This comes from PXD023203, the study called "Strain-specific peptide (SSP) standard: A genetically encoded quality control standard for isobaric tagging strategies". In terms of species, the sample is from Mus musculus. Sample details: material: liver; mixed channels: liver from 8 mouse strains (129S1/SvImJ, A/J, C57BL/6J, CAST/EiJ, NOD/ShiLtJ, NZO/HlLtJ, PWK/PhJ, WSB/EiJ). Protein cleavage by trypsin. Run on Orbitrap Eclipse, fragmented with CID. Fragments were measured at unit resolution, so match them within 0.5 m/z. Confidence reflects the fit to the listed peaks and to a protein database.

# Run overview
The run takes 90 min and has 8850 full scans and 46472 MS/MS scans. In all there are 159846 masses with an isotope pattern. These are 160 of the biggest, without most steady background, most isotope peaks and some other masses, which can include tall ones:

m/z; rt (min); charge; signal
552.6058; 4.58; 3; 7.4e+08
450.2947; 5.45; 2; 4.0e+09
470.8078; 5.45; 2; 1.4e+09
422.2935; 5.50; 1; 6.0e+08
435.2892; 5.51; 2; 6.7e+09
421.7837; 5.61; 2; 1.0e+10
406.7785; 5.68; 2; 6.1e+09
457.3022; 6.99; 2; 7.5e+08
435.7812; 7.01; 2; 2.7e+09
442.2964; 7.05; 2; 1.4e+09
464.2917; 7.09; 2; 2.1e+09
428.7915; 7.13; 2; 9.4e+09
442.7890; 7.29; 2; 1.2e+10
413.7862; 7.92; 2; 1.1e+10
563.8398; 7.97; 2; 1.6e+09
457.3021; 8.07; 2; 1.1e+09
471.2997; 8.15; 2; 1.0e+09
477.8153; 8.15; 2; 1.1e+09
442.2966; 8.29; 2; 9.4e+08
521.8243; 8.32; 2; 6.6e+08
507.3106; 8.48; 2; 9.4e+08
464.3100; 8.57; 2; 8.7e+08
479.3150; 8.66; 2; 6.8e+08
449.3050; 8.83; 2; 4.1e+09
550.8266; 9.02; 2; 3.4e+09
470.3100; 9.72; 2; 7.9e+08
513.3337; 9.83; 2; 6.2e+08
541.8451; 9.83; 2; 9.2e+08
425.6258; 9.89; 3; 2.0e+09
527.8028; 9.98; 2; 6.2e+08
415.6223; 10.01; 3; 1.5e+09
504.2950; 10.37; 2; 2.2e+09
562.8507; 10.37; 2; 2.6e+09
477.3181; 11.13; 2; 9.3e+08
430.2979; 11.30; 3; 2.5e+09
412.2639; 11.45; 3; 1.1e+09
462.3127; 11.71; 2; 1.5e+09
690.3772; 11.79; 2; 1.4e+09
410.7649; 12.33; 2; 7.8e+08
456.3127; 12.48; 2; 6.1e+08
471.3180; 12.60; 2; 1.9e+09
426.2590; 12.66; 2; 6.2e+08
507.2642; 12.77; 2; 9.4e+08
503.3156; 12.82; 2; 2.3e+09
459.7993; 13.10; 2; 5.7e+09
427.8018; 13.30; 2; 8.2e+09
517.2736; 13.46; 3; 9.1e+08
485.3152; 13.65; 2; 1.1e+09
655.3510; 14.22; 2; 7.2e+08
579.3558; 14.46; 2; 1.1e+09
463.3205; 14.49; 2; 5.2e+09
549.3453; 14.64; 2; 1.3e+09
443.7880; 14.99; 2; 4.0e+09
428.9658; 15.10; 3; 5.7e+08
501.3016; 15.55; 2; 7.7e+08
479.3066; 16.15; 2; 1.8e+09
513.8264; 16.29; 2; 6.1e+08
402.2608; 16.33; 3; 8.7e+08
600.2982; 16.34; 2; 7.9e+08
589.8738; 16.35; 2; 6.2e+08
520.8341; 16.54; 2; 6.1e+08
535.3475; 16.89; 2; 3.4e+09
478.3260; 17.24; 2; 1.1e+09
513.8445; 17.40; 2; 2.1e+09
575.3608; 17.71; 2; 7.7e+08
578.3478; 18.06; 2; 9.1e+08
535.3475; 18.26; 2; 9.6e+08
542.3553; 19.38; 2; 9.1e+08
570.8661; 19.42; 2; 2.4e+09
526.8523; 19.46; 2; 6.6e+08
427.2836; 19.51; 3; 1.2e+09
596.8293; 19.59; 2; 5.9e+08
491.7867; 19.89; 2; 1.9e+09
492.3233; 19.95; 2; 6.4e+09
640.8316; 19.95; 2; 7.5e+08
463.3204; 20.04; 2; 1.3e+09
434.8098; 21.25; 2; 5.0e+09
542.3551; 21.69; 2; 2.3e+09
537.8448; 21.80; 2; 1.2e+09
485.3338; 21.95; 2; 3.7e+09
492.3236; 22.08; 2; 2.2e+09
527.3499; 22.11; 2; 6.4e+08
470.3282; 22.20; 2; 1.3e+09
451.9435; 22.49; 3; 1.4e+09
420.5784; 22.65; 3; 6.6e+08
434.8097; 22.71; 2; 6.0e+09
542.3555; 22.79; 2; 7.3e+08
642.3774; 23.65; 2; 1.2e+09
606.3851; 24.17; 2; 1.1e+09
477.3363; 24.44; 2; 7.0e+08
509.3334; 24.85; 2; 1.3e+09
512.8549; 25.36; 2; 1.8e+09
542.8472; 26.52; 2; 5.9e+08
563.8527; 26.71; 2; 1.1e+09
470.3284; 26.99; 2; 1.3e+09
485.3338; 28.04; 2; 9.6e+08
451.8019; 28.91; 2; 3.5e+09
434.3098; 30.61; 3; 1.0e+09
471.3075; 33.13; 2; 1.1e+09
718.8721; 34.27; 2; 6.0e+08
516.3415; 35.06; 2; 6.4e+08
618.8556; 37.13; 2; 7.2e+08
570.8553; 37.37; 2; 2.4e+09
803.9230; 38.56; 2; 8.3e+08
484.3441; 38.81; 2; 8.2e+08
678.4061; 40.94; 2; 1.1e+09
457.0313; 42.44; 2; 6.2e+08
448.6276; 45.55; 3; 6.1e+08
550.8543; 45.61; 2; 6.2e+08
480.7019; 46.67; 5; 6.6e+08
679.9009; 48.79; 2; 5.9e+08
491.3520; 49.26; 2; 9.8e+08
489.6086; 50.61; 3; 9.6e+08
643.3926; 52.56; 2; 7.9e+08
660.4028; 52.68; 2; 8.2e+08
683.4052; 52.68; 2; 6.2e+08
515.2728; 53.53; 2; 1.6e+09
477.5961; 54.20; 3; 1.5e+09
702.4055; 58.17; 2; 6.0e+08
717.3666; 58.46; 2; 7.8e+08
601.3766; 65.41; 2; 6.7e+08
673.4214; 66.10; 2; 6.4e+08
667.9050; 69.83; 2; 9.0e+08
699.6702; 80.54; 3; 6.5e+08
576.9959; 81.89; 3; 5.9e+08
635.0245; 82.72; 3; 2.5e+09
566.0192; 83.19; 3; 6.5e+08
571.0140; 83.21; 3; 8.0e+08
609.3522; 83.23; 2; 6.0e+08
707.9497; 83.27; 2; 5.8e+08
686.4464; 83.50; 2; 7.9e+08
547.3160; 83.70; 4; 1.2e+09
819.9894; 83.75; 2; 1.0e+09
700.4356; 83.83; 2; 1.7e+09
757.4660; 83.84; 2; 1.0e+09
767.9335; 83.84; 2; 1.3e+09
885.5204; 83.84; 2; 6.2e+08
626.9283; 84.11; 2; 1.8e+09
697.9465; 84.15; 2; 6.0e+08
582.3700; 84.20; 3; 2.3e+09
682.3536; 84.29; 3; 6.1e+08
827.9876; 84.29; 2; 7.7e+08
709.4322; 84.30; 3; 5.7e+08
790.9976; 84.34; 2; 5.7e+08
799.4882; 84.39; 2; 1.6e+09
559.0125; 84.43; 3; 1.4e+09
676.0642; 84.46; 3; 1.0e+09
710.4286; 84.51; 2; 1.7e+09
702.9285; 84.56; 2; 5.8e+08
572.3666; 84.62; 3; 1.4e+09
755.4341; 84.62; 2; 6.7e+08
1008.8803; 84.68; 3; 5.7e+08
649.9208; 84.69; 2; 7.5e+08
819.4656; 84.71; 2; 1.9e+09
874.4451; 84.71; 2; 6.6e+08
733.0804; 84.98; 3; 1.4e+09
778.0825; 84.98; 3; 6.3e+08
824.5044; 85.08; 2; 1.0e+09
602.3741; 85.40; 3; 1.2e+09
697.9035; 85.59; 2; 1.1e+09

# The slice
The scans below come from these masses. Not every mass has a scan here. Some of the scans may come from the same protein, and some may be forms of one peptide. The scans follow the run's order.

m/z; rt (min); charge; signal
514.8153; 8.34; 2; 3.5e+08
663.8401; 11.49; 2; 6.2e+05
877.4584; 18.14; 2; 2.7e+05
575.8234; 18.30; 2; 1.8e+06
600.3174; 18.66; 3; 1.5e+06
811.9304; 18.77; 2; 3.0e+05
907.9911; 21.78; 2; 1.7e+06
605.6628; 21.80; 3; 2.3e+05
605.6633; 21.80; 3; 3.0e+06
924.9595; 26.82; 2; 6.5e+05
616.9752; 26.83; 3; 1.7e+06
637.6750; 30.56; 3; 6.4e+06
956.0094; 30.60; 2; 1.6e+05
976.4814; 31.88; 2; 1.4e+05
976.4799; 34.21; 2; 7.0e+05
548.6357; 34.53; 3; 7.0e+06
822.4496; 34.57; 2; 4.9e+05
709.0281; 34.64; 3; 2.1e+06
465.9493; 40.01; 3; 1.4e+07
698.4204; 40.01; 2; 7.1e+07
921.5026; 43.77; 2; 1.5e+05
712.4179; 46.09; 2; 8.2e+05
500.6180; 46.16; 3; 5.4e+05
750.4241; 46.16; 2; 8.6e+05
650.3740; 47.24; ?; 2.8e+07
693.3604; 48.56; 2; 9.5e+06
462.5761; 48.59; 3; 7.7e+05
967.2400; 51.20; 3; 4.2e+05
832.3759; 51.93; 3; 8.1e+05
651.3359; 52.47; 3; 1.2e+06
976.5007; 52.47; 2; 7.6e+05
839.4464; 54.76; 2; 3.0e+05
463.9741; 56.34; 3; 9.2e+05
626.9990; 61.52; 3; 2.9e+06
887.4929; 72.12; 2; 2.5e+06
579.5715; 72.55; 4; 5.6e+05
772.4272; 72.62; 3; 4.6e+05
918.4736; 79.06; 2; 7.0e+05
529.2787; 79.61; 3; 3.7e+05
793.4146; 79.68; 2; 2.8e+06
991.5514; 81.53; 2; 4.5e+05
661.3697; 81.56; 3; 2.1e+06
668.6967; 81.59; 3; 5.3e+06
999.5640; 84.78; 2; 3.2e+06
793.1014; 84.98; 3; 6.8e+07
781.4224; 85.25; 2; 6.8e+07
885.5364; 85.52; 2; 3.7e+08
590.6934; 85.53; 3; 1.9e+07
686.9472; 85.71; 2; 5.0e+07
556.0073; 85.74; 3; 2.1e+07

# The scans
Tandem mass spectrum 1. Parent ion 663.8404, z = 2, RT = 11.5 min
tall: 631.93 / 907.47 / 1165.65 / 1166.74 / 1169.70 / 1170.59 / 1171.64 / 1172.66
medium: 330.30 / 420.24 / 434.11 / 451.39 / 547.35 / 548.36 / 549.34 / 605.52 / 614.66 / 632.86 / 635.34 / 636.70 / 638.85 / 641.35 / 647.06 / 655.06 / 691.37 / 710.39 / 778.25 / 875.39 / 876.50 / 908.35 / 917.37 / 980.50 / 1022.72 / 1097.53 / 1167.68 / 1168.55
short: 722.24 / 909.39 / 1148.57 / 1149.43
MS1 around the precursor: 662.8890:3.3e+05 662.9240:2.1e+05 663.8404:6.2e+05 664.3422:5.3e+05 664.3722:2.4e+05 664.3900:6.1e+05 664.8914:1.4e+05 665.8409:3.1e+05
Ion assignments: 722.24 [y7]; 907.47 [y9 +AN]; 420.24 [b1 +[TMTpro]-D]; 605.52 [b3 +AN]; 980.50 [b7]; 655.06 [p-H2O²⁺]; 908.35 [y9+i]
Possible identities: {"[TMTpro]-DANGNGFATR": "good"}
Protein: a variant or close relative of Small ribosomal subunit protein eS4 (Rps4x, P62702)

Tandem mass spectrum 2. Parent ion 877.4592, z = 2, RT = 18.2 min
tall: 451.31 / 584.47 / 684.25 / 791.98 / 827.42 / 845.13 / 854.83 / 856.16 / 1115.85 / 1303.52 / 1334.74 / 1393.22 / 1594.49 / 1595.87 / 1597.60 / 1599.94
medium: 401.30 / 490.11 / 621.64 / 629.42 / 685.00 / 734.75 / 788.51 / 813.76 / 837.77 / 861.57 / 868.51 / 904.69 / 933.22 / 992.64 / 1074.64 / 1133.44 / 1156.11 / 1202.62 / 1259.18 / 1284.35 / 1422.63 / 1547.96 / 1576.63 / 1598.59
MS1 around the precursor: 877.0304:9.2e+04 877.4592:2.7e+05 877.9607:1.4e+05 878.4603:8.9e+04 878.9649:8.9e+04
Ion assignments: 451.31 [y1 +K[TMTpro]]; 1133.44 [y7]; 1334.74 [y9 +SN]; 621.64 [b3 +[TMTpro]-DSN]; 1202.62 [b8]; 1303.52 [b9 +T]; 868.51 [p-H2O²⁺]
Possible identities: {"[TMTpro]-DSNTSYTETK[TMTpro]": "good"}
Protein: Apoptotic chromatin condensation inducer in the nucleus (Acin1, Q9JIX8)

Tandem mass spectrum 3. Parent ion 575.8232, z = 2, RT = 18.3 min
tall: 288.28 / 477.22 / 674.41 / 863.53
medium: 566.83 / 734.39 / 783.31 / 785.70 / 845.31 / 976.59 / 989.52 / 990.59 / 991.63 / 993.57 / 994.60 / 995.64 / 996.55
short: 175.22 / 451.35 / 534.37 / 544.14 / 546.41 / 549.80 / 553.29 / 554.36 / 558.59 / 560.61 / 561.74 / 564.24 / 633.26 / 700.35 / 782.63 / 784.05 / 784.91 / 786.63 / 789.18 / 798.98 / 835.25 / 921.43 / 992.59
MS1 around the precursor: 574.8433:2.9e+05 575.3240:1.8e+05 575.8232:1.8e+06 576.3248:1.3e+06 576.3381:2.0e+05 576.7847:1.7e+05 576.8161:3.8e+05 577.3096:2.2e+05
Ion assignments: 175.22 [y1 +R]; 288.28 [y2 +I]; 674.41 [y6]; 477.22 [b2 +[TMTpro]-GD]; 534.37 [b3 +G]; 633.26 [b4 +V]; 734.39 [b5 +T]; 863.53 [b6 +E]; 976.59 [b7 +I]; 845.31 [b6-H2O]; 566.83 [p-H2O²⁺]
Possible identities: {"[TMTpro]-GDGVTEIR": "good"}
Protein: Trafficking protein particle complex subunit 3 (Trappc3, O55013)

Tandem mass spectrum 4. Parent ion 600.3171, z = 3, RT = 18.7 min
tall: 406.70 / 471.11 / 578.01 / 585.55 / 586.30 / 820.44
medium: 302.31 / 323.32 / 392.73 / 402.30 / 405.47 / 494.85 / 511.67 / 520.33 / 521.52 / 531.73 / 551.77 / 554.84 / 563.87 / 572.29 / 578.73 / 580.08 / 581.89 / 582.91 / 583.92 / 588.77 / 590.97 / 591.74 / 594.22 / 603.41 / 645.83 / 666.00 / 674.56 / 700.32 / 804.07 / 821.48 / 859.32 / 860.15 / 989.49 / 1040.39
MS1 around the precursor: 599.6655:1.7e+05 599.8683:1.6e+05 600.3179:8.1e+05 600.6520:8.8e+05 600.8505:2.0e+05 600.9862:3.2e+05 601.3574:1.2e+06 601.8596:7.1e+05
Ion assignments: 402.30 [y3 +VQR]; 323.32 [y5²⁺ +NE]; 859.32 [y7 +VD]; 494.85 [y8²⁺ +E]; 603.41 [b3 +[TMTpro]-GIQ]; 674.56 [b4 +A]; 406.70 [b5²⁺ +H]; 471.11 [b6²⁺ +E]; 520.33 [b7²⁺ +V]; 578.01 [b8²⁺ +D]; 804.07 [b12-H2O²⁺]; 594.22 [p-H2O³⁺]
Possible identities: {"[TMTpro]-GIQAHEVDNEVQR": "firm"}
Protein: ABC-type organic anion transporter ABCA8A (Abca8a, Q8K442)

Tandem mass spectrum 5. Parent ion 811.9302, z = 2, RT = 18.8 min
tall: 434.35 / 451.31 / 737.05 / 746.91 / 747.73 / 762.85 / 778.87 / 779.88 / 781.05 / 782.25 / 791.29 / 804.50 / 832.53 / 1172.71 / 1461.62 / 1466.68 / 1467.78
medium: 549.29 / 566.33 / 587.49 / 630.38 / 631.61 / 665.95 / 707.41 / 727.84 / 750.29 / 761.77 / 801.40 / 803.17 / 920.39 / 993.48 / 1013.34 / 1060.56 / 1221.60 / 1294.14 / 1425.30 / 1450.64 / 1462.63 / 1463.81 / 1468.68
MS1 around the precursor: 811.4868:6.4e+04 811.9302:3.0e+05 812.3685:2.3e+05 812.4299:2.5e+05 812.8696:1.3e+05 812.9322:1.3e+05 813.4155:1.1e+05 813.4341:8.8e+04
Ion assignments: 451.31 [y1 +K[TMTpro]]; 566.33 [y2 +D]; 832.53 [y4 +EH]; 1060.56 [y6 +LD]; 434.35 [b1 +[TMTpro]-E]; 791.29 [b4 +ELD]; 920.39 [b5 +E]; 1172.71 [b7 +HD]; 549.29 [y2-NH3]; 803.17 [p-H2O²⁺]
Possible identities: {"[TMTpro]-EELDEHDK[TMTpro]": "firm"}
Protein: Thyroid hormone receptor-associated protein 3 (Thrap3, Q569Z6)

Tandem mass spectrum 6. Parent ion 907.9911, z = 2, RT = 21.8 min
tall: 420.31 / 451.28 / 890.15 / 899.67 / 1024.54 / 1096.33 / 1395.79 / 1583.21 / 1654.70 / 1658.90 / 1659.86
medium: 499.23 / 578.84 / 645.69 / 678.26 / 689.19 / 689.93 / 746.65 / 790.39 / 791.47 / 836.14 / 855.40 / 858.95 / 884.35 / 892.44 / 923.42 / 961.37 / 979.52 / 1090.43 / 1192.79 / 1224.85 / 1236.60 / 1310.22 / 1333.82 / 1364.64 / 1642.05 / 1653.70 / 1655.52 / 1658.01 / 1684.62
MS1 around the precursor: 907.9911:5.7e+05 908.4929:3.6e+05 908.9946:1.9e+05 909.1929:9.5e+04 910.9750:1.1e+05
Ion assignments: 451.28 [y1 +K[TMTpro]]; 923.42 [y5]; 1024.54 [y6 +T]; 1224.85 [y8 +SL]; 1395.79 [y10 +GN]; 420.31 [b1 +[TMTpro]-D]; 678.26 [b4 +GNS]; 892.44 [b6 +LT]; 979.52 [b7 +S]; 1236.60 [b9 +EQ]; 1364.64 [b10 +Q]; 961.37 [b7-H2O]; 1090.43 [b8-H2O]
Possible identities: {"[TMTpro]-DGNSLTSEQQK[TMTpro]": "firm"}
Protein: Lysophospholipid acyltransferase 5 (Lpcat3, Q91V01)

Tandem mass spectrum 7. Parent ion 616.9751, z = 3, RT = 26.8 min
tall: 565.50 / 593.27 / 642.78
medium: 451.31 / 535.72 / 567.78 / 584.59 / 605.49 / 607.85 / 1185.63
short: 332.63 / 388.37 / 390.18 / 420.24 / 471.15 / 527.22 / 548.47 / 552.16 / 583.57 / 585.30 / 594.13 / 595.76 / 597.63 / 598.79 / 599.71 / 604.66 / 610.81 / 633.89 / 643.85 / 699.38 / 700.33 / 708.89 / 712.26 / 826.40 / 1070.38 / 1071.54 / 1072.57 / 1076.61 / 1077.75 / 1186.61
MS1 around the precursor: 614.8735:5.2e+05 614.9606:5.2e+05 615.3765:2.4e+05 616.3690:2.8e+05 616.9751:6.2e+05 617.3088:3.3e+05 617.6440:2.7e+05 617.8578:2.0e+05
Ion assignments: 451.31 [y1 +K[TMTpro]]; 565.50 [y2 +N]; 390.18 [y4²⁺ +DV]; 420.24 [b1 +[TMTpro]-D]; 712.26 [b3 +YE]; 826.40 [b4 +N]; 471.15 [b5²⁺ +D]; 1070.38 [b6 +E]; 535.72 [b6²⁺]; 1185.63 [b7 +D]; 593.27 [b7²⁺]; 642.78 [b8²⁺ +V]; 548.47 [y2-NH3]; 1186.61 [b7+i]
Possible identities: {"[TMTpro]-DYENDEDVNK[TMTpro]": "firm"}
Protein: Trafficking protein particle complex subunit 3 (Trappc3, O55013)

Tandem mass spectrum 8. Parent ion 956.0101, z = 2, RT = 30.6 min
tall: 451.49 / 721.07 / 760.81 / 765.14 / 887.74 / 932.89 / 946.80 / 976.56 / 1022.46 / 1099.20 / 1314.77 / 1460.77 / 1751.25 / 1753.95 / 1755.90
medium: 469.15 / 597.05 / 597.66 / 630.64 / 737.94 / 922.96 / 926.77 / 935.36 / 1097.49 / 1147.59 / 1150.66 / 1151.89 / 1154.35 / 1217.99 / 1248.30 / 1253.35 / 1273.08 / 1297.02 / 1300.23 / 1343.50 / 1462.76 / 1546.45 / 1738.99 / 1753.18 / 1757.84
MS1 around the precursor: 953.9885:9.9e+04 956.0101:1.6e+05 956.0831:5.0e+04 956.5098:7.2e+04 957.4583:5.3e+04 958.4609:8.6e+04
Ion assignments: 451.49 [y1 +K[TMTpro]]; 976.56 [y6]; 1217.99 [y9 +AAV]; 1314.77 [y10 +P]; 597.66 [b2 +[TMTpro]-YE]; 935.36 [b6]; 1022.46 [b7 +S]; 1151.89 [b8 +E]; 1460.77 [b11 +HGD]; 946.80 [p-H2O²⁺]
Possible identities: {"[TMTpro]-YEPAAVSEHGDK[TMTpro]": "firm"}
Protein: Sodium/potassium-transporting ATPase subunit alpha-1 (Atp1a1, Q8VDN2)

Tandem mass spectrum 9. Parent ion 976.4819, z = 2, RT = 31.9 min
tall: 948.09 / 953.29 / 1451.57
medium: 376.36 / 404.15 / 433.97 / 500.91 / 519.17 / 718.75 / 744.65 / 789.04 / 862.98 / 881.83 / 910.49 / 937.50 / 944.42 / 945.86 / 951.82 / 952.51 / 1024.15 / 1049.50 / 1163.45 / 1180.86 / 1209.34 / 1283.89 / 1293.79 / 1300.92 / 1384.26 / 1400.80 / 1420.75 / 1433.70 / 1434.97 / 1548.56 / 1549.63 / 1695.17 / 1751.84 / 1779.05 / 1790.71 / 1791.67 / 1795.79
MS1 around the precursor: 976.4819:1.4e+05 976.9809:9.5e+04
Ion assignments: 1433.70 [y13]; 1548.56 [y14 +D]; 519.17 [b2 +[TMTpro]-VD]; 1049.50 [b7]; 1451.57 [b11]; 404.15 [y3 or b1]; 1549.63 [y14+i]
Possible identities: {"[TMTpro]-VDNSS[Formyl]LTGESEPQTR": "speculative", "[TMTpro]-VDNS[Formyl]SLTGESEPQTR": "speculative"}
Positional isomers that this scan does not fully resolve.
Protein: Sodium/potassium-transporting ATPase subunit alpha-1 (Atp1a1, Q8VDN2) (or a close relative), if the peptide is right

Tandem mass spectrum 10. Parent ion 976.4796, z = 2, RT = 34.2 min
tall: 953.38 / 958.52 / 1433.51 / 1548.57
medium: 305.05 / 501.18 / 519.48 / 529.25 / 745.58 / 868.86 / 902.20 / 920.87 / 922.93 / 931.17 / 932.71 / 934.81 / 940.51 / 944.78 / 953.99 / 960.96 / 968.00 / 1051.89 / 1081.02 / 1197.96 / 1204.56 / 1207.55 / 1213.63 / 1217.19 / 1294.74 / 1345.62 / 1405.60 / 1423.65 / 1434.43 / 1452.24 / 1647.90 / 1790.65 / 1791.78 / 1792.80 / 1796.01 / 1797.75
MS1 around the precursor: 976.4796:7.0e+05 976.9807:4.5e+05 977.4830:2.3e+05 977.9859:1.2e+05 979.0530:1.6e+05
Ion assignments: none
Possible identities: not identified

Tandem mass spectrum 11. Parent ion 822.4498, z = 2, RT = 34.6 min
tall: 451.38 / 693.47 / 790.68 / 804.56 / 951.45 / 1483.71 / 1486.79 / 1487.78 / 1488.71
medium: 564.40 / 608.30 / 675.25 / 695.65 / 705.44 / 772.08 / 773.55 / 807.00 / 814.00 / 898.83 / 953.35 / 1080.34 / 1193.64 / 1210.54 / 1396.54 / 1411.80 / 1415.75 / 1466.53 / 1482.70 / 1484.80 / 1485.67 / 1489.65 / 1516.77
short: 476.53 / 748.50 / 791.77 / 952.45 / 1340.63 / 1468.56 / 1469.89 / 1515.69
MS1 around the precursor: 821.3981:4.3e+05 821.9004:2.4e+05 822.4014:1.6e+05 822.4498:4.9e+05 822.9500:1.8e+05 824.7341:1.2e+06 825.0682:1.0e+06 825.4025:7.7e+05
Ion assignments: 451.38 [y1 +K[TMTpro]]; 564.40 [y2 +L]; 693.47 [y3 +E]; 1210.54 [y7]; 705.44 [b3 +[TMTpro]-ERD]; 951.45 [b5 +MD]; 1193.64 [b7 or y7-NH3]; 952.45 [b5+i]
Possible identities: {"[TMTpro]-ERDMDELK[TMTpro]": "firm"}
Protein: Sodium/potassium-transporting ATPase subunit alpha-1 (Atp1a1, Q8VDN2)

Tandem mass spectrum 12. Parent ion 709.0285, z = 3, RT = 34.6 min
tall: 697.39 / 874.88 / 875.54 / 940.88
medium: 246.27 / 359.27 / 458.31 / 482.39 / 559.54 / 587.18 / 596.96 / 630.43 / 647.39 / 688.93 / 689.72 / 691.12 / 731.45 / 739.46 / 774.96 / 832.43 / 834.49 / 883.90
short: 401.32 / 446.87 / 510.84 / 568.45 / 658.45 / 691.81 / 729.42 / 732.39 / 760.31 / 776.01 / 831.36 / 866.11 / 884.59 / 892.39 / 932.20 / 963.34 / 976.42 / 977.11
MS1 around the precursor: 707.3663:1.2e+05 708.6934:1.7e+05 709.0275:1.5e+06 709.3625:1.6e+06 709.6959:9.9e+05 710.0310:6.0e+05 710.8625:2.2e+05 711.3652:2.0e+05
Ion assignments: 246.27 [y2 +AR]; 359.27 [y3 +L]; 458.31 [y4 +V]; 630.43 [y6 +AT]; 731.45 [y7 +T]; 832.43 [y8 +T]; 892.39 [b5]; 446.87 [b5²⁺]; 482.39 [b6²⁺ +A]; 510.84 [b7²⁺ +G]; 568.45 [b8²⁺ +D]; 596.96 [b9²⁺ +G]; 647.39 [b10²⁺ +T]; 697.39 [b11²⁺ +T]; 834.49 [b14²⁺ +TAT]; 883.90 [b15²⁺ +V]; 940.88 [b16²⁺ +L]; 976.42 [b17²⁺ +A]; 688.93 [b11-H2O²⁺]; 739.46 [b12-H2O²⁺]; 774.96 [b13-H2O²⁺]; 874.88 [b15-H2O²⁺]
Possible identities: {"[TMTpro]-NTNEEAGDGTTTATVLAR": "firm"}
Protein: 60 kDa heat shock protein, mitochondrial (Hspd1, P63038)

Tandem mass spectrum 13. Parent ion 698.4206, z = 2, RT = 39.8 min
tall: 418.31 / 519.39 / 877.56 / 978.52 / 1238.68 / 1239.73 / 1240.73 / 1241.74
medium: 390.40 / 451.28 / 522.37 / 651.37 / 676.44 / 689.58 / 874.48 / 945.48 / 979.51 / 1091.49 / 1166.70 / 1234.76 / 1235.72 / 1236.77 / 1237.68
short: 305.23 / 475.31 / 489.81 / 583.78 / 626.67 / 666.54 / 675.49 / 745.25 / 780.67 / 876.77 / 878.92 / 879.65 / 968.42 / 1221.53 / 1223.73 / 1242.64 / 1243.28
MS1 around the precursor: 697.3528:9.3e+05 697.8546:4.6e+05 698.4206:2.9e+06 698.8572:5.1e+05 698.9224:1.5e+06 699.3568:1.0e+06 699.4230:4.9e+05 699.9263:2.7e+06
Ion assignments: 451.28 [y1 +K[TMTpro]]; 522.37 [y2 +A]; 651.37 [y3 +E]; 877.56 [y5 +PE]; 978.52 [y6 +T]; 489.81 [y6²⁺]; 418.31 [b1 +[TMTpro]-I]; 519.39 [b2 +T]; 874.48 [b5 +PEE]; 945.48 [b6 +A]; 390.40 [a1]; 689.58 [p-H2O²⁺]; 979.51 [y6+i]
Possible identities: {"[TMTpro]-ITPEEAK[TMTpro]": "firm"}
Protein: Small ribosomal subunit protein eS4 (Rps4x, P62702)

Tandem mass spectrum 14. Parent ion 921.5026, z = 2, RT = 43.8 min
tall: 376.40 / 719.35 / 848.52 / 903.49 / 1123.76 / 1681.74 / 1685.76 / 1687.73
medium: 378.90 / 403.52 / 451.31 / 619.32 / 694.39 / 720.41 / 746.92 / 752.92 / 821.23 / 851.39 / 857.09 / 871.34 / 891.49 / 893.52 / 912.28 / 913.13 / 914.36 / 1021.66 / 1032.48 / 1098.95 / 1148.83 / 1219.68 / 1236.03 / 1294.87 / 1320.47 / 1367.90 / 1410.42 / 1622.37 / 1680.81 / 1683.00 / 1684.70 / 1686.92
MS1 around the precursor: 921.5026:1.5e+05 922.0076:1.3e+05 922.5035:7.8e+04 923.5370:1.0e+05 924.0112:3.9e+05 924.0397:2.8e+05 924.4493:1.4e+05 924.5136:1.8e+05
Ion assignments: 451.31 [y1 +K[TMTpro]]; 848.52 [y5]; 1123.76 [y8 +MGS]; 1367.90 [y10 +ED]; 376.40 [b1 +[TMTpro]-A]; 719.35 [b4 +VED]; 1219.68 [b9]; 1320.47 [b10 +T]; 912.28 [p-H2O²⁺]; 720.41 [b4+i]
Possible identities: {"[TMTpro]-AVEDMGSPQTAK[TMTpro]": "good"}
Protein: Clustered mitochondria protein homolog (Cluh, Q5SW19)

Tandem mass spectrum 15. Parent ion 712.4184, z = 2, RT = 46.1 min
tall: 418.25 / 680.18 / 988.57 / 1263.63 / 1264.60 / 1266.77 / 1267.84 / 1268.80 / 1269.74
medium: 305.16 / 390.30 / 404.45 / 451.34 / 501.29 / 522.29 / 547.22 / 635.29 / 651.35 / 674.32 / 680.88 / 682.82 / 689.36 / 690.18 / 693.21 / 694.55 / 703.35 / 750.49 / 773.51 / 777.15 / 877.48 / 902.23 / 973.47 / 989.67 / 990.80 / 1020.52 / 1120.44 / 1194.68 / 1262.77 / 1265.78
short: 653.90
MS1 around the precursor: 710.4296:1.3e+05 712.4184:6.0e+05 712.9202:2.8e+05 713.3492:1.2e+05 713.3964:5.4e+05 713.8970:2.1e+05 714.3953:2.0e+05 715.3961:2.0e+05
Against scan 13, this peptide measures about 28.00 Da heavier. The peaks in common include that scan's b1, y1, y2, y3 and y5. Moved by the same mass: scan 13's b2 to 547.22, b6 to 973.47.
Ion assignments: 451.34 [y1 +K[TMTpro]]; 522.29 [y2 +A]; 651.35 [y3 +E]; 877.48 [y5 +PE]; 418.25 [b1 +[TMTpro]-I]; 547.22 [b2 +T[Formyl]]; 773.51 [b4 +PE]; 973.47 [b6 +EA]; 390.30 [a1]; 703.35 [p-H2O²⁺]
Possible identities: {"[TMTpro]-IT[Formyl]PEEAK[TMTpro]": "good"}
Protein: Small ribosomal subunit protein eS4 (Rps4x, P62702)

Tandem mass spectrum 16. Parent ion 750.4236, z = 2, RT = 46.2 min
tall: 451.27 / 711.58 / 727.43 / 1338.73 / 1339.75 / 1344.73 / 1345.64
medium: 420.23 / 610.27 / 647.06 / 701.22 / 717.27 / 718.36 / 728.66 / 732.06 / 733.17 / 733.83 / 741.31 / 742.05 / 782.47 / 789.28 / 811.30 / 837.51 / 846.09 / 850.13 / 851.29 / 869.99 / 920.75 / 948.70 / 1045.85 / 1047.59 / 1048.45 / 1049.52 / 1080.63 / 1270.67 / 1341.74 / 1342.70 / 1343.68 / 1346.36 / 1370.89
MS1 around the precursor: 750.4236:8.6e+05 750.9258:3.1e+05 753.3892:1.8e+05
Ion assignments: 451.27 [y1 +K[TMTpro]]; 711.58 [y3 +ME]; 782.47 [y4 +A]; 1080.63 [y7 +VQA]; 420.23 [b1 +[TMTpro]-S[Formyl]]; 718.36 [b4 +VQA]; 1049.52 [b7 +AME]; 741.31 [p-H2O²⁺]
Possible identities: {"[TMTpro]-S[Formyl]VQAAMEK[TMTpro]": "good"}
Protein: Delta(3,5)-Delta(2,4)-dienoyl-CoA isomerase, mitochondrial (Ech1, O35459)

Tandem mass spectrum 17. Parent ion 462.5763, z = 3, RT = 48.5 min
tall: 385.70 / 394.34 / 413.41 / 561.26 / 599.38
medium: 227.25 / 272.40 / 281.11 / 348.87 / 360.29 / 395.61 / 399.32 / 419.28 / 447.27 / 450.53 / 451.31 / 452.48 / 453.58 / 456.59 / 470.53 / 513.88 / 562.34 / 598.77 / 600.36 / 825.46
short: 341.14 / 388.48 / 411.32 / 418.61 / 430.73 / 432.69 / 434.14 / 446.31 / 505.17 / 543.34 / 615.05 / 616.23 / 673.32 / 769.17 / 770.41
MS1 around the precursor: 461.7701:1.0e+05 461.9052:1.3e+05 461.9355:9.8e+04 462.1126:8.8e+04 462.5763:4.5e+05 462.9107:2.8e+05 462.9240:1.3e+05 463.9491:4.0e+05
Ion assignments: 360.29 [y3 +QGR]; 447.27 [y4 +S]; 561.26 [y5 +N]; 281.11 [y5²⁺]; 394.34 [y7²⁺ +PE]; 599.38 [b2 +[TMTpro]-FF]; 825.46 [b4 +PE]; 413.41 [b4²⁺]; 470.53 [b5²⁺ +N]; 513.88 [b6²⁺ +S]; 543.34 [y5-H2O]; 673.32 [y6-NH3]; 770.41 [y7-NH3]; 456.59 [p-H2O³⁺]; 562.34 [y5+i]; 600.36 [b2+i]
Possible identities: {"[TMTpro]-FFPENSQGR": "firm"}
Protein: Cytochrome P450 4V2 (Cyp4v2, Q9DBW0)

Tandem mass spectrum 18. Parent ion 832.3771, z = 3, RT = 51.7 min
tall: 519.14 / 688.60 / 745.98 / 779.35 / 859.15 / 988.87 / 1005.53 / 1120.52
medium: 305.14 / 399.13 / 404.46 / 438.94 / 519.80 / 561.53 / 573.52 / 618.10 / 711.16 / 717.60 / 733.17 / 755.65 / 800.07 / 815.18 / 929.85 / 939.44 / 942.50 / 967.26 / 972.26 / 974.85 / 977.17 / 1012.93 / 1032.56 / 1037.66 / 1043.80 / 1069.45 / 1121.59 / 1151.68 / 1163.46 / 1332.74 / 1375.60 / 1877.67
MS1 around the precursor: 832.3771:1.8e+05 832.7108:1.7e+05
Ion assignments: 519.14 [y4]; 618.10 [y5 +V]; 733.17 [y6 +D]; 977.17 [y8 +DE]; 1163.46 [y10 +GE]; 1375.60 [y12 +PD]; 688.60 [y12²⁺]; 745.98 [y13²⁺ +D]; 859.15 [y15²⁺ +PE]; 404.46 [b1 +[TMTpro]-V]; 779.35 [b4 +FNN]; 438.94 [b5²⁺ +P]; 1005.53 [b6 +E]; 1120.52 [b7 +D]; 1332.74 [b9 +PD]; 1877.67 [b14]; 939.44 [b14²⁺]; 988.87 [b15²⁺ +V]; 1032.56 [b16²⁺ +S]; 1037.66 [y18-H2O²⁺]; 1121.59 [b7+i]
Possible identities: {"[TMTpro]-VFNNPEDPDGEDEDVSQER": "firm"}
Protein: ABC-type organic anion transporter ABCA8A (Abca8a, Q8K442)

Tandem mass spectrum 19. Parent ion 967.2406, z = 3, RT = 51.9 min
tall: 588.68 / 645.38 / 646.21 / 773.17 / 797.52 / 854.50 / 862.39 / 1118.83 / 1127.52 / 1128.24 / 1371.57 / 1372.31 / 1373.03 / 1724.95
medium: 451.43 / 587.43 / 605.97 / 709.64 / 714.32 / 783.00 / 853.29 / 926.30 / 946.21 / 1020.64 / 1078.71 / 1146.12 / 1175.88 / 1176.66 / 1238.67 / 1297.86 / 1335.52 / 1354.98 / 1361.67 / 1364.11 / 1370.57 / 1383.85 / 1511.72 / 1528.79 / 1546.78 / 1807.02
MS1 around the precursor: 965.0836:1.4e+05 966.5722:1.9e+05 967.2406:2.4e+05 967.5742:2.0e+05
Ion assignments: 451.43 [y1 +K[TMTpro]]; 645.38 [y3 +PP]; 862.39 [y10²⁺]; 1078.71 [y11²⁺ +K[TMTpro]]; 773.17 [b9²⁺]; 854.50 [b10²⁺ +Y]; 1127.52 [b12²⁺ +LK[TMTpro]]; 1175.88 [b13²⁺ +P]; 714.32 [a4]
Possible identities: {"[TMTpro]-EGNHK[TMTpro]PGTDYLK[TMTpro]PPK[TMTpro] with an M+2 precursor": "firm"}
Protein: Arginase-1 (Arg1, Q61176)

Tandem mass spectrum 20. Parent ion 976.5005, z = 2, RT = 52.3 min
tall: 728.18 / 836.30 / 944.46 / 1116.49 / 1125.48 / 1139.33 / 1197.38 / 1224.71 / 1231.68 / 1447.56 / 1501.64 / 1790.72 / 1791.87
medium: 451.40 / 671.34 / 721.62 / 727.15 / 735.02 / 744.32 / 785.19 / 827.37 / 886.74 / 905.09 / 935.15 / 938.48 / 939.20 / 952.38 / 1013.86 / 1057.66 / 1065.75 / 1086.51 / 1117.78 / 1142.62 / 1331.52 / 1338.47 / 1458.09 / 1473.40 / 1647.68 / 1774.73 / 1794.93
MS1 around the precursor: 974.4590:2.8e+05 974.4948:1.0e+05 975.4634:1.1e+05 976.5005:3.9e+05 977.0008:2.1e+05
Ion assignments: 451.40 [y1 +K[TMTpro]]; 671.34 [y3 +GY]; 728.18 [y4 +G]; 827.37 [y5 +V]; 1116.49 [y7 +C[Carbamidomethyl]E]; 1231.68 [y8 +D]; 1447.56 [y10 +SE]; 721.62 [b4]; 836.30 [b5 +D]; 1125.48 [b7 +C[Carbamidomethyl]E]; 1224.71 [b8 +V]; 1338.47 [b10 +GG]; 1501.64 [b11 +Y]; 938.48 [y6-H2O]
Possible identities: {"[TMTpro]-SLSEDC[Carbamidomethyl]EVGGYK[TMTpro]": "firm"}
Protein: Cytochrome P450 4V2 (Cyp4v2, Q9DBW0)

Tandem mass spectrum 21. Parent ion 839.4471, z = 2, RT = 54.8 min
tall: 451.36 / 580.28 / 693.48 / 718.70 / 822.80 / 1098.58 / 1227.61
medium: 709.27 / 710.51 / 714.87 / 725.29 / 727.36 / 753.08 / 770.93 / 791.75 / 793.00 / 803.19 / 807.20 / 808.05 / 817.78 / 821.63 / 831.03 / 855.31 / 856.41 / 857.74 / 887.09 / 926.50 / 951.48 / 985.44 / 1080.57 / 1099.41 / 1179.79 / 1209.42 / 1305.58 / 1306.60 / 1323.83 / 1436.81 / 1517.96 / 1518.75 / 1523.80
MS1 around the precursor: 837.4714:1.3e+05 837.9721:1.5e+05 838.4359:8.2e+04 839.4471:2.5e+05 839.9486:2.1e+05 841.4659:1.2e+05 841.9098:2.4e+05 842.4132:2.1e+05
Ion assignments: 451.36 [y1 +K[TMTpro]]; 580.28 [y2 +E]; 693.48 [y3 +L]; 951.48 [y5 +EE]; 1323.83 [y8 +QDE]; 1436.81 [y9 +L]; 718.70 [y9²⁺]; 727.36 [b6]; 856.41 [b7 +E]; 985.44 [b8 +E]; 1098.58 [b9 +L]; 1227.61 [b10 +E]; 1305.58 [y8-H2O]; 1306.60 [y8-NH3]; 1080.57 [y6 or b9-H2O]; 1099.41 [b9+i]
Possible identities: {"IQLQDEEELEK[TMTpro]": "firm"}
Protein: Cytochrome P450 4A12A (Cyp4a12a, Q91WL5)

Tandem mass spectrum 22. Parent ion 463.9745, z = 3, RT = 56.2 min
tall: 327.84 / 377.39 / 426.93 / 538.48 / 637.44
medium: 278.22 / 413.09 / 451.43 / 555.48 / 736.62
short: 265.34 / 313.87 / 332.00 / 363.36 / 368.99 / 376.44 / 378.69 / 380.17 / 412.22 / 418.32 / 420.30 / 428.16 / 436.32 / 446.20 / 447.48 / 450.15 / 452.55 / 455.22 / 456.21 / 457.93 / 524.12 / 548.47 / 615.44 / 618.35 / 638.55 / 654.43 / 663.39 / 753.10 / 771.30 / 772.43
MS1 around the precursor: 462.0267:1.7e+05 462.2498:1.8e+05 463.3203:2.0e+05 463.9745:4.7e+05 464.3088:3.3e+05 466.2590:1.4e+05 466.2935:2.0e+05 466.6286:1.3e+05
Ion assignments: 451.43 [y1 +K[TMTpro]]; 538.48 [y2 +S]; 637.44 [y3 +V]; 736.62 [y4 +V]; 555.48 [b2 +[TMTpro]-LH]; 278.22 [b2²⁺]; 654.43 [b3 +V]; 327.84 [b3²⁺]; 377.39 [b4²⁺ +V]; 426.93 [b5²⁺ +V]; 452.55 [y1+i]; 638.55 [y3+i]
Possible identities: {"[TMTpro]-LHVVVSK[TMTpro]": "firm"}
Protein: Collagen alpha-1(XIV) chain (Col14a1, Q80X19)

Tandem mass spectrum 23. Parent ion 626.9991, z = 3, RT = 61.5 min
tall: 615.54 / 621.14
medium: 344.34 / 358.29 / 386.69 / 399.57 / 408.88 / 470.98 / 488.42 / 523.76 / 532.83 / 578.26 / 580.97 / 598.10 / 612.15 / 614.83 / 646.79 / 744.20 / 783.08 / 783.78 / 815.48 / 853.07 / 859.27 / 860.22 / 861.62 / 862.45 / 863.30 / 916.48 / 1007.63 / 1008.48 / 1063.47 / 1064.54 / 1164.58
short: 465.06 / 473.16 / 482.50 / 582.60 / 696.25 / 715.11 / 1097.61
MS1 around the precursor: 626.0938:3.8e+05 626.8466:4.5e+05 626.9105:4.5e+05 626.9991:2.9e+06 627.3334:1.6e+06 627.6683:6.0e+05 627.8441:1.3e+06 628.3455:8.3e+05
Ion assignments: 488.42 [y4]; 815.48 [y7 +NNV]; 916.48 [y8 +T]; 1063.47 [y9 +F]; 1164.58 [y10 +T]; 465.06 [b1 +[TMTpro]-C[Carbamidomethyl]]; 578.26 [b2 +L]; 482.50 [b5²⁺ +HTF]; 646.79 [b8²⁺ +TNN]; 696.25 [b9²⁺ +V]; 853.07 [b12²⁺ +IAE]; 580.97 [b7-H2O²⁺]; 358.29 [b3²⁺ or y3-NH3]; 621.14 [p-H2O³⁺]
Possible identities: {"[TMTpro]-C[Carbamidomethyl]LHTFTNNVIAER": "firm"}
Protein: Cytochrome P450 4V2 (Cyp4v2, Q9DBW0)

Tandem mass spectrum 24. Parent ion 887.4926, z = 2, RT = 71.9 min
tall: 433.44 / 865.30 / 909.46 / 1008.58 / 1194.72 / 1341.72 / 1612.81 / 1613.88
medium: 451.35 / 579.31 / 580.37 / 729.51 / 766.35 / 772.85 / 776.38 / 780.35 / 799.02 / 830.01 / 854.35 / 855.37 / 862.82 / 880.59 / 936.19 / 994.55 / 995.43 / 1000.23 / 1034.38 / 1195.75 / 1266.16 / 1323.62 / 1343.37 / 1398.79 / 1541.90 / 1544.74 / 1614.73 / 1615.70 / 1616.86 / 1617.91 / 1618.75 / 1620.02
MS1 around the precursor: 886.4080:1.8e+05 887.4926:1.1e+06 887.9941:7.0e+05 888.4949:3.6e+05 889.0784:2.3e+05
Ion assignments: 451.35 [y1 +K[TMTpro]]; 579.31 [y2 +Q]; 780.35 [y4 +SN]; 909.46 [y5 +E]; 1008.58 [y6 +V]; 1194.72 [y7 +W]; 1341.72 [y8 +F]; 433.44 [b1 +[TMTpro]-Q]; 580.37 [b2 +F]; 766.35 [b3 +W]; 865.30 [b4 +V]; 994.55 [b5 +E]; 1323.62 [b8 +SNQ]; 995.43 [b5+i]
Possible identities: {"[TMTpro]-QFWVESNQK[TMTpro]": "firm"}
Protein: Cytochrome P450 4V2 (Cyp4v2, Q9DBW0)

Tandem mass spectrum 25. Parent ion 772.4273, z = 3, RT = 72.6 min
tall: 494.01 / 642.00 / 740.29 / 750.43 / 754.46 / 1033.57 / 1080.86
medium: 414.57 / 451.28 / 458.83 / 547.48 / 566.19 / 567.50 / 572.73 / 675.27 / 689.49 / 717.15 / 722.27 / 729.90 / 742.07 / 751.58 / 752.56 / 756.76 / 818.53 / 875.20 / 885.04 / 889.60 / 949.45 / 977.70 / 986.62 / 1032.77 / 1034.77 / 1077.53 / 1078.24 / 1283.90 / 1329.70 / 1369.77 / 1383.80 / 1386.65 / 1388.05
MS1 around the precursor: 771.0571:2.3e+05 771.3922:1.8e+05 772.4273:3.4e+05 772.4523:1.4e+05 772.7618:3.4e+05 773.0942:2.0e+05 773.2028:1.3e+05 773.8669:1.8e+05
Ion assignments: 451.28 [y1 +K[TMTpro]]; 752.56 [y3 +WD]; 889.60 [y4 +H]; 986.62 [y5 +P]; 494.01 [y5²⁺]; 642.00 [y8²⁺ +PAQ]; 885.04 [y13²⁺]; 949.45 [y14²⁺ +E]; 547.48 [b2 +[TMTpro]-LE]; 675.27 [b3 +Q]; 1033.57 [b7]; 1329.70 [b10 +PAQ]; 566.19 [y2 or b8²⁺]
Possible identities: {"[TMTpro]-LEQSTAVPAQPHWDK[TMTpro]": "firm"}
Protein: Presequence protease, mitochondrial (Pitrm1, Q8K411)

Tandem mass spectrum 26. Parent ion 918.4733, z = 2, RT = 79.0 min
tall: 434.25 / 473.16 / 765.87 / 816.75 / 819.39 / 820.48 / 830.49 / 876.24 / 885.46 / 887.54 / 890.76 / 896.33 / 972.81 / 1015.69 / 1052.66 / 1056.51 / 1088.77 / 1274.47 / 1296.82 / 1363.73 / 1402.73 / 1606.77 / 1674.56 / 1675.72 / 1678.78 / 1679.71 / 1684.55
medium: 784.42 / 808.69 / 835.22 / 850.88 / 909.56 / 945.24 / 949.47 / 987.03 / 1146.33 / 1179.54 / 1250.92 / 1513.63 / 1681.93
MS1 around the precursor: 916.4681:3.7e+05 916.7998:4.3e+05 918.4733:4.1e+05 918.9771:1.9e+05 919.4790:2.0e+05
Ion assignments: 473.16 [y4]; 784.42 [y7 +PTI]; 887.54 [y8 +C]; 1088.77 [y10 +SN]; 1274.47 [y11 +W]; 1402.73 [y12 +Q]; 434.25 [b1 +[TMTpro]-E]; 949.47 [b5]; 1052.66 [b6 +C]; 1363.73 [b9 +PTI]; 909.56 [p-H2O²⁺]
Possible identities: {"[TMTpro]-EQWSNCPTIGQIR": "firm"}
Protein: Cathepsin B (Ctsb, P10605)

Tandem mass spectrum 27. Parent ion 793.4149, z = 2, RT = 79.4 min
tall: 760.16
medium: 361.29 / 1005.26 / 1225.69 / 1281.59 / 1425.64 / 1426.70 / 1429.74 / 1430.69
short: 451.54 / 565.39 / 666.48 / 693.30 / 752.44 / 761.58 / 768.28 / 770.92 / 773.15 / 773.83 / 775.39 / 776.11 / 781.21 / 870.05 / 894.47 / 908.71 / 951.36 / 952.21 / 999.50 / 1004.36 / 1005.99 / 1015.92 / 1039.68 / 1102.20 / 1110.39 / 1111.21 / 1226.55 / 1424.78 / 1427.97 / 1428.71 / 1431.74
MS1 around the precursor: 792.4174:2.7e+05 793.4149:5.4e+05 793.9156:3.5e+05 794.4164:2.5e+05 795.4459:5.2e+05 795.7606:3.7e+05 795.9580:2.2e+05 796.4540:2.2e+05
Ion assignments: 361.29 [y3 +SVR]; 565.39 [b2 +[TMTpro]-PY]; 666.48 [b3 +T]; 908.71 [b5 +EI]; 1039.68 [b6 +M]; 1225.69 [b8 +AD]; 1226.55 [b8+i]
Possible identities: {"[TMTpro]-PYTEIMADSVR": "firm"}
Protein: Cytochrome P450 4A12A (Cyp4a12a, Q91WL5)

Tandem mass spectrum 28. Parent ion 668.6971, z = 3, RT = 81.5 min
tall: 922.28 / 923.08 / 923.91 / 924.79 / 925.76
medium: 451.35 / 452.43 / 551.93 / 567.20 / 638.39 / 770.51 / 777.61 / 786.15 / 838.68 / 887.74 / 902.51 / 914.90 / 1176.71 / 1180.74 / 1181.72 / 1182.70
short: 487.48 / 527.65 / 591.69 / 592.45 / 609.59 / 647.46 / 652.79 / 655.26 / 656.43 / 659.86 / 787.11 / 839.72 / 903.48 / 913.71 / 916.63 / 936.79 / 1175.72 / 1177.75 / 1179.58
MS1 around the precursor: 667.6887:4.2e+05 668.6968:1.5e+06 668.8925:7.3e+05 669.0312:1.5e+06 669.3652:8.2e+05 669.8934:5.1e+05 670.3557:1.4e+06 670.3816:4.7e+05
Ion assignments: 451.35 [y1 +K[TMTpro]]; 487.48 [y5²⁺]; 551.93 [y6²⁺ +E]; 609.59 [y7²⁺ +D]; 902.51 [b5]; 591.69 [b7²⁺ +EE[Cation:Na]]; 656.43 [b8²⁺ +E]; 777.61 [b10²⁺ +LE]; 770.51 [b4-NH3]; 647.46 [b8-H2O²⁺]; 903.48 [b5+i]
Possible identities: {"[TMTpro]-IQLQDEEELEK[TMTpro], carrying a sodium ion in place of a proton (+21.982 Da) at an undetermined site": "tentative"}
Protein: Cytochrome P450 4A12A (Cyp4a12a, Q91WL5), if the peptide is right

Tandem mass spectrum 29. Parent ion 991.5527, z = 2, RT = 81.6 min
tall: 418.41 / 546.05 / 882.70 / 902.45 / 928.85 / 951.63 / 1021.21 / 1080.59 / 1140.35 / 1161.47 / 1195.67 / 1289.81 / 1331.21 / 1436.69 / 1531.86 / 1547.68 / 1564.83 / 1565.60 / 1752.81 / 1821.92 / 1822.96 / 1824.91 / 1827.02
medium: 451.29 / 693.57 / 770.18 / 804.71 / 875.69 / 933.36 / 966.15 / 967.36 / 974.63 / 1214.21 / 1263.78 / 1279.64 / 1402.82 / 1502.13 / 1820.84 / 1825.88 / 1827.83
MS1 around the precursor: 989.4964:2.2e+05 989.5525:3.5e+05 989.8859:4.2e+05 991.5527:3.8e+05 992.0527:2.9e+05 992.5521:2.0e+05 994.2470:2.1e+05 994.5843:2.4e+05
Compared with scan 21, this peptide measures about 304.21 Da heavier. Shared peaks include that scan's y1, y3, y5 and y9. Shifted by that mass: scan 21's b8 to 1289.81, b9 to 1402.82, b10 to 1531.86.
Ion assignments: 451.29 [y1 +K[TMTpro]]; 693.57 [y3 +LE]; 951.63 [y5 +EE]; 1080.59 [y6 +E]; 1195.67 [y7 +D]; 1436.69 [y9 +LQ]; 1564.83 [y10 +Q]; 418.41 [b1 +[TMTpro]-I]; 902.45 [b5]; 1289.81 [b8 +EEE]; 1402.82 [b9 +L]; 1531.86 [b10 +E]
Possible identities: {"[TMTpro]-IQLQDEEELEK[TMTpro]": "firm"}
Protein: Cytochrome P450 4A12A (Cyp4a12a, Q91WL5)

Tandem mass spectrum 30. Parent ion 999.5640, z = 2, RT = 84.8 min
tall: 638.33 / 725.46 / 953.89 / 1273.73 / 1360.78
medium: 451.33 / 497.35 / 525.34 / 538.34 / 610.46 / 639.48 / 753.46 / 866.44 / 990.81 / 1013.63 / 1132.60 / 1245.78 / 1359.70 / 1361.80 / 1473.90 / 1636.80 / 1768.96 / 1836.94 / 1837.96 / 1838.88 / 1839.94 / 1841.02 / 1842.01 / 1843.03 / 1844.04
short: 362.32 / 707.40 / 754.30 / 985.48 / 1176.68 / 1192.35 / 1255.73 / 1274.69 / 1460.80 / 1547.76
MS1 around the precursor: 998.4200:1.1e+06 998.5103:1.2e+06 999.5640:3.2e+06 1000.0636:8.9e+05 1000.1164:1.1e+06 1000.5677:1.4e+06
Ion assignments: 451.33 [y1 +K[TMTpro]]; 538.34 [y2 +S]; 753.46 [y4 +NT]; 866.44 [y5 +I]; 1013.63 [y6 +F]; 1176.68 [y7 +Y]; 1273.73 [y8 +P]; 1360.78 [y9 +S]; 1473.90 [y10 +I]; 1636.80 [y11 +Y]; 362.32 [b1 +[TMTpro]-G]; 525.34 [b2 +Y]; 638.33 [b3 +I]; 725.46 [b4 +S]; 985.48 [b6 +PY]; 1132.60 [b7 +F]; 1245.78 [b8 +I]; 1359.70 [b9 +N]; 1460.80 [b10 +T]; 1547.76 [b11 +S]; 1255.73 [y8-H2O]; 707.40 [b4-H2O]; 497.35 [a2]; 610.46 [a3]; 990.81 [p-H2O²⁺]; 754.30 [y4+i]; 1274.69 [y8+i]; 1361.80 [y9+i]
Possible identities: {"[TMTpro]-GYISPYFINTSK[TMTpro]": "firm"}
Protein: 60 kDa heat shock protein, mitochondrial (Hspd1, P63038)

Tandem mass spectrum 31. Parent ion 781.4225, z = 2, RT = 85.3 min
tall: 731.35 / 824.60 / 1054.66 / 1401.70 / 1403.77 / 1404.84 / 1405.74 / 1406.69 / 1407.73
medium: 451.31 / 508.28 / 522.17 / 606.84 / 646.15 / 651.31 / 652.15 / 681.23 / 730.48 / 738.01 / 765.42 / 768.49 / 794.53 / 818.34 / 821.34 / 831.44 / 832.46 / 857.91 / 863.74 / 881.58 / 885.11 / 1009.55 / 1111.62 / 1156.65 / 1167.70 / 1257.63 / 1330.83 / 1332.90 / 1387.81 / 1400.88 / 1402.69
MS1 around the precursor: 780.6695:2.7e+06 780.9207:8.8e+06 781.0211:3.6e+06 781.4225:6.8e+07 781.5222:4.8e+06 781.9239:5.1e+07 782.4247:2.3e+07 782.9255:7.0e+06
Ion assignments: 508.28 [y4]; 768.49 [y6 +ME]; 881.58 [y7 +L]; 1009.55 [y8 +Q]; 1156.65 [y9 +F]; 681.23 [b3 +[TMTpro]-TFQ]; 794.53 [b4 +L]; 1054.66 [b6 +ME]; 1167.70 [b7 +L]; 1330.83 [b8 +Y]; 1387.81 [b9 +G]
Possible identities: {"[TMTpro]-TFQLMELYGR": "firm"}
Protein: Major urinary protein 20 (Mup20, Q5FW60) (or a close relative)

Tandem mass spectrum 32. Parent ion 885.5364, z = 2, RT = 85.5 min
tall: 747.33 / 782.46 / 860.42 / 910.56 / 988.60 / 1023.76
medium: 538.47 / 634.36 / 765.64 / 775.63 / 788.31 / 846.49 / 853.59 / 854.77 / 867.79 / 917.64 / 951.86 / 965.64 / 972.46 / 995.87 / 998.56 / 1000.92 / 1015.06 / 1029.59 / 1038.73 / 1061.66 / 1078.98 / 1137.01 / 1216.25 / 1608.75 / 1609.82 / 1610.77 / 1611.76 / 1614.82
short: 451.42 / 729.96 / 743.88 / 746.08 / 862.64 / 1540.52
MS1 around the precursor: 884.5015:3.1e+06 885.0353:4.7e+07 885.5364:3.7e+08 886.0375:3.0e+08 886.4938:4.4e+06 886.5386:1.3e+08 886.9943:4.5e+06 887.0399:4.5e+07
Ion assignments: 451.42 [y1 +K[TMTpro]]; 538.47 [y2 +S]; 782.46 [y4 +PF]; 853.59 [y5 +A]; 910.56 [y6 +G]; 1023.76 [y7 +I]; 634.36 [b3 +[TMTpro]-SLE]; 747.33 [b4 +I]; 860.42 [b5 +I]; 917.64 [b6 +G]; 988.60 [b7 +A]; 854.77 [y5+i]
Possible identities: {"[TMTpro]-SLEIIGAPFSK[TMTpro]": "firm"}
Protein: Arginase-1 (Arg1, Q61176)

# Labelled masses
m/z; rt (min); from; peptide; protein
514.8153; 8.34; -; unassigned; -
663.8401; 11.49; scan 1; [TMTpro]-DANGNGFATR; a variant or close relative of Rps4x
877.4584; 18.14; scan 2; [TMTpro]-DSNTSYTETK[TMTpro]; Acin1
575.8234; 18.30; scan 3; [TMTpro]-GDGVTEIR; Trappc3
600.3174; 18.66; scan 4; [TMTpro]-GIQAHEVDNEVQR; Abca8a
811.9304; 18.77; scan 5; [TMTpro]-EELDEHDK[TMTpro]; Thrap3
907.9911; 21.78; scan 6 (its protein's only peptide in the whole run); [TMTpro]-DGNSLTSEQQK[TMTpro]; Lpcat3 (rests on one peptide)
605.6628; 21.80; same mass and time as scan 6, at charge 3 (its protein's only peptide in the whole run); [TMTpro]-DGNSLTSEQQK[TMTpro]; Lpcat3 (rests on one peptide)
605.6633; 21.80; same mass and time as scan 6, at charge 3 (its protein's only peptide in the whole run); [TMTpro]-DGNSLTSEQQK[TMTpro]; Lpcat3 (rests on one peptide)
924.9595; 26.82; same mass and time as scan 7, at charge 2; [TMTpro]-DYENDEDVNK[TMTpro]; Trappc3
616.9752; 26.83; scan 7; [TMTpro]-DYENDEDVNK[TMTpro]; Trappc3
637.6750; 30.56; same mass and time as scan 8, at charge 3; [TMTpro]-YEPAAVSEHGDK[TMTpro]; Atp1a1
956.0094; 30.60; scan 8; [TMTpro]-YEPAAVSEHGDK[TMTpro]; Atp1a1
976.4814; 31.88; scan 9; [TMTpro]-VDNSS[Formyl]LTGESEPQTR (only a guess); Atp1a1 (or a close relative), if the peptide is right
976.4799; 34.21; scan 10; unassigned; -
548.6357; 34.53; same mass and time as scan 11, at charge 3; [TMTpro]-ERDMDELK[TMTpro]; Atp1a1
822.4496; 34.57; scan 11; [TMTpro]-ERDMDELK[TMTpro]; Atp1a1
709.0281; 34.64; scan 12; [TMTpro]-NTNEEAGDGTTTATVLAR; Hspd1
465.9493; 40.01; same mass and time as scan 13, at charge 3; [TMTpro]-ITPEEAK[TMTpro]; Rps4x
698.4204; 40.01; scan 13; [TMTpro]-ITPEEAK[TMTpro]; Rps4x
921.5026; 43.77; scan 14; [TMTpro]-AVEDMGSPQTAK[TMTpro]; Cluh
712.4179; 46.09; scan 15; [TMTpro]-IT[Formyl]PEEAK[TMTpro]; Rps4x
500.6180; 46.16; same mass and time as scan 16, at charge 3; [TMTpro]-S[Formyl]VQAAMEK[TMTpro]; Ech1
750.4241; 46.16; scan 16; [TMTpro]-S[Formyl]VQAAMEK[TMTpro]; Ech1
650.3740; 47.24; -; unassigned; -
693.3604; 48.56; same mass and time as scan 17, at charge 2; [TMTpro]-FFPENSQGR; Cyp4v2
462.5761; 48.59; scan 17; [TMTpro]-FFPENSQGR; Cyp4v2
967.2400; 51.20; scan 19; [TMTpro]-EGNHK[TMTpro]PGTDYLK[TMTpro]PPK[TMTpro] with an M+2 precursor; Arg1
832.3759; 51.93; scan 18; [TMTpro]-VFNNPEDPDGEDEDVSQER; Abca8a
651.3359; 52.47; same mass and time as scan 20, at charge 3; [TMTpro]-SLSEDC[Carbamidomethyl]EVGGYK[TMTpro]; Cyp4v2
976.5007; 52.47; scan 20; [TMTpro]-SLSEDC[Carbamidomethyl]EVGGYK[TMTpro]; Cyp4v2
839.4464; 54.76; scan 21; IQLQDEEELEK[TMTpro]; Cyp4a12a
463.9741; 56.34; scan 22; [TMTpro]-LHVVVSK[TMTpro]; Col14a1
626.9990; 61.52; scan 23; [TMTpro]-C[Carbamidomethyl]LHTFTNNVIAER; Cyp4v2
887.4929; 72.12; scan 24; [TMTpro]-QFWVESNQK[TMTpro]; Cyp4v2
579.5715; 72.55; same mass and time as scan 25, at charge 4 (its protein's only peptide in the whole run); [TMTpro]-LEQSTAVPAQPHWDK[TMTpro]; Pitrm1 (rests on one peptide)
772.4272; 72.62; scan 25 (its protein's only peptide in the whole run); [TMTpro]-LEQSTAVPAQPHWDK[TMTpro]; Pitrm1 (rests on one peptide)
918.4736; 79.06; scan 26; [TMTpro]-EQWSNCPTIGQIR; Ctsb
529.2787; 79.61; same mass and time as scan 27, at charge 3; [TMTpro]-PYTEIMADSVR; Cyp4a12a
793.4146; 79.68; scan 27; [TMTpro]-PYTEIMADSVR; Cyp4a12a
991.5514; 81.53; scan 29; [TMTpro]-IQLQDEEELEK[TMTpro]; Cyp4a12a
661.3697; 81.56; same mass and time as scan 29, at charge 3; [TMTpro]-IQLQDEEELEK[TMTpro]; Cyp4a12a
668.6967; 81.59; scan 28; [TMTpro]-IQLQDEEELEK[TMTpro] + a sodium ion in place of a proton (+21.982 Da) (site open) (only a guess); Cyp4a12a, if the peptide is right
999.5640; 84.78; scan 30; [TMTpro]-GYISPYFINTSK[TMTpro]; Hspd1
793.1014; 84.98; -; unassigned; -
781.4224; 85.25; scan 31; [TMTpro]-TFQLMELYGR; Mup20 (or a close relative)
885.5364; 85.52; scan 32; [TMTpro]-SLEIIGAPFSK[TMTpro]; Arg1
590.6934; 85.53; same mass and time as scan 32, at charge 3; [TMTpro]-SLEIIGAPFSK[TMTpro]; Arg1
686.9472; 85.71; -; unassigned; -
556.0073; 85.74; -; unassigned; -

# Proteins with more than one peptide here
- Scans 1, 13 and 15: 2 peptides of Small ribosomal subunit protein eS4 (Rps4x, P62702) or of its close relatives.
- Scans 3 and 7: 2 peptides of Trafficking protein particle complex subunit 3 (Trappc3, O55013). These scans cover residues 33-42 and 157-164 of its 180 residues.
- Scans 4 and 18: 2 peptides of ABC-type organic anion transporter ABCA8A (Abca8a, Q8K442). These scans cover residues 585-597 and 1243-1261 of its 1620 residues.
- Scans 8 and 11: 2 peptides of Sodium/potassium-transporting ATPase subunit alpha-1 (Atp1a1, Q8VDN2). These scans cover residues 10-21 and 29-36 of its 1023 residues. Scan 9 may belong here too.
- Scans 12 and 30: 2 peptides of 60 kDa heat shock protein, mitochondrial (Hspd1, P63038). These scans cover residues 104-121 and 222-233 of its 573 residues.
- Scans 17, 20, 23 and 24: 4 peptides of Cytochrome P450 4V2 (Cyp4v2, Q9DBW0). These scans cover residues 260-272, 401-412, 444-452 and 487-495 of its 525 residues.
- Scans 19 and 32: 2 peptides of Arginase-1 (Arg1, Q61176). These scans cover residues 7-17 and 309-323 of its 323 residues.
- Scans 21, 27 and 29: 2 peptides of Cytochrome P450 4A12A (Cyp4a12a, Q91WL5). These scans cover residues 155-165 and 270-280 of its 508 residues. Scan 28 may belong here too.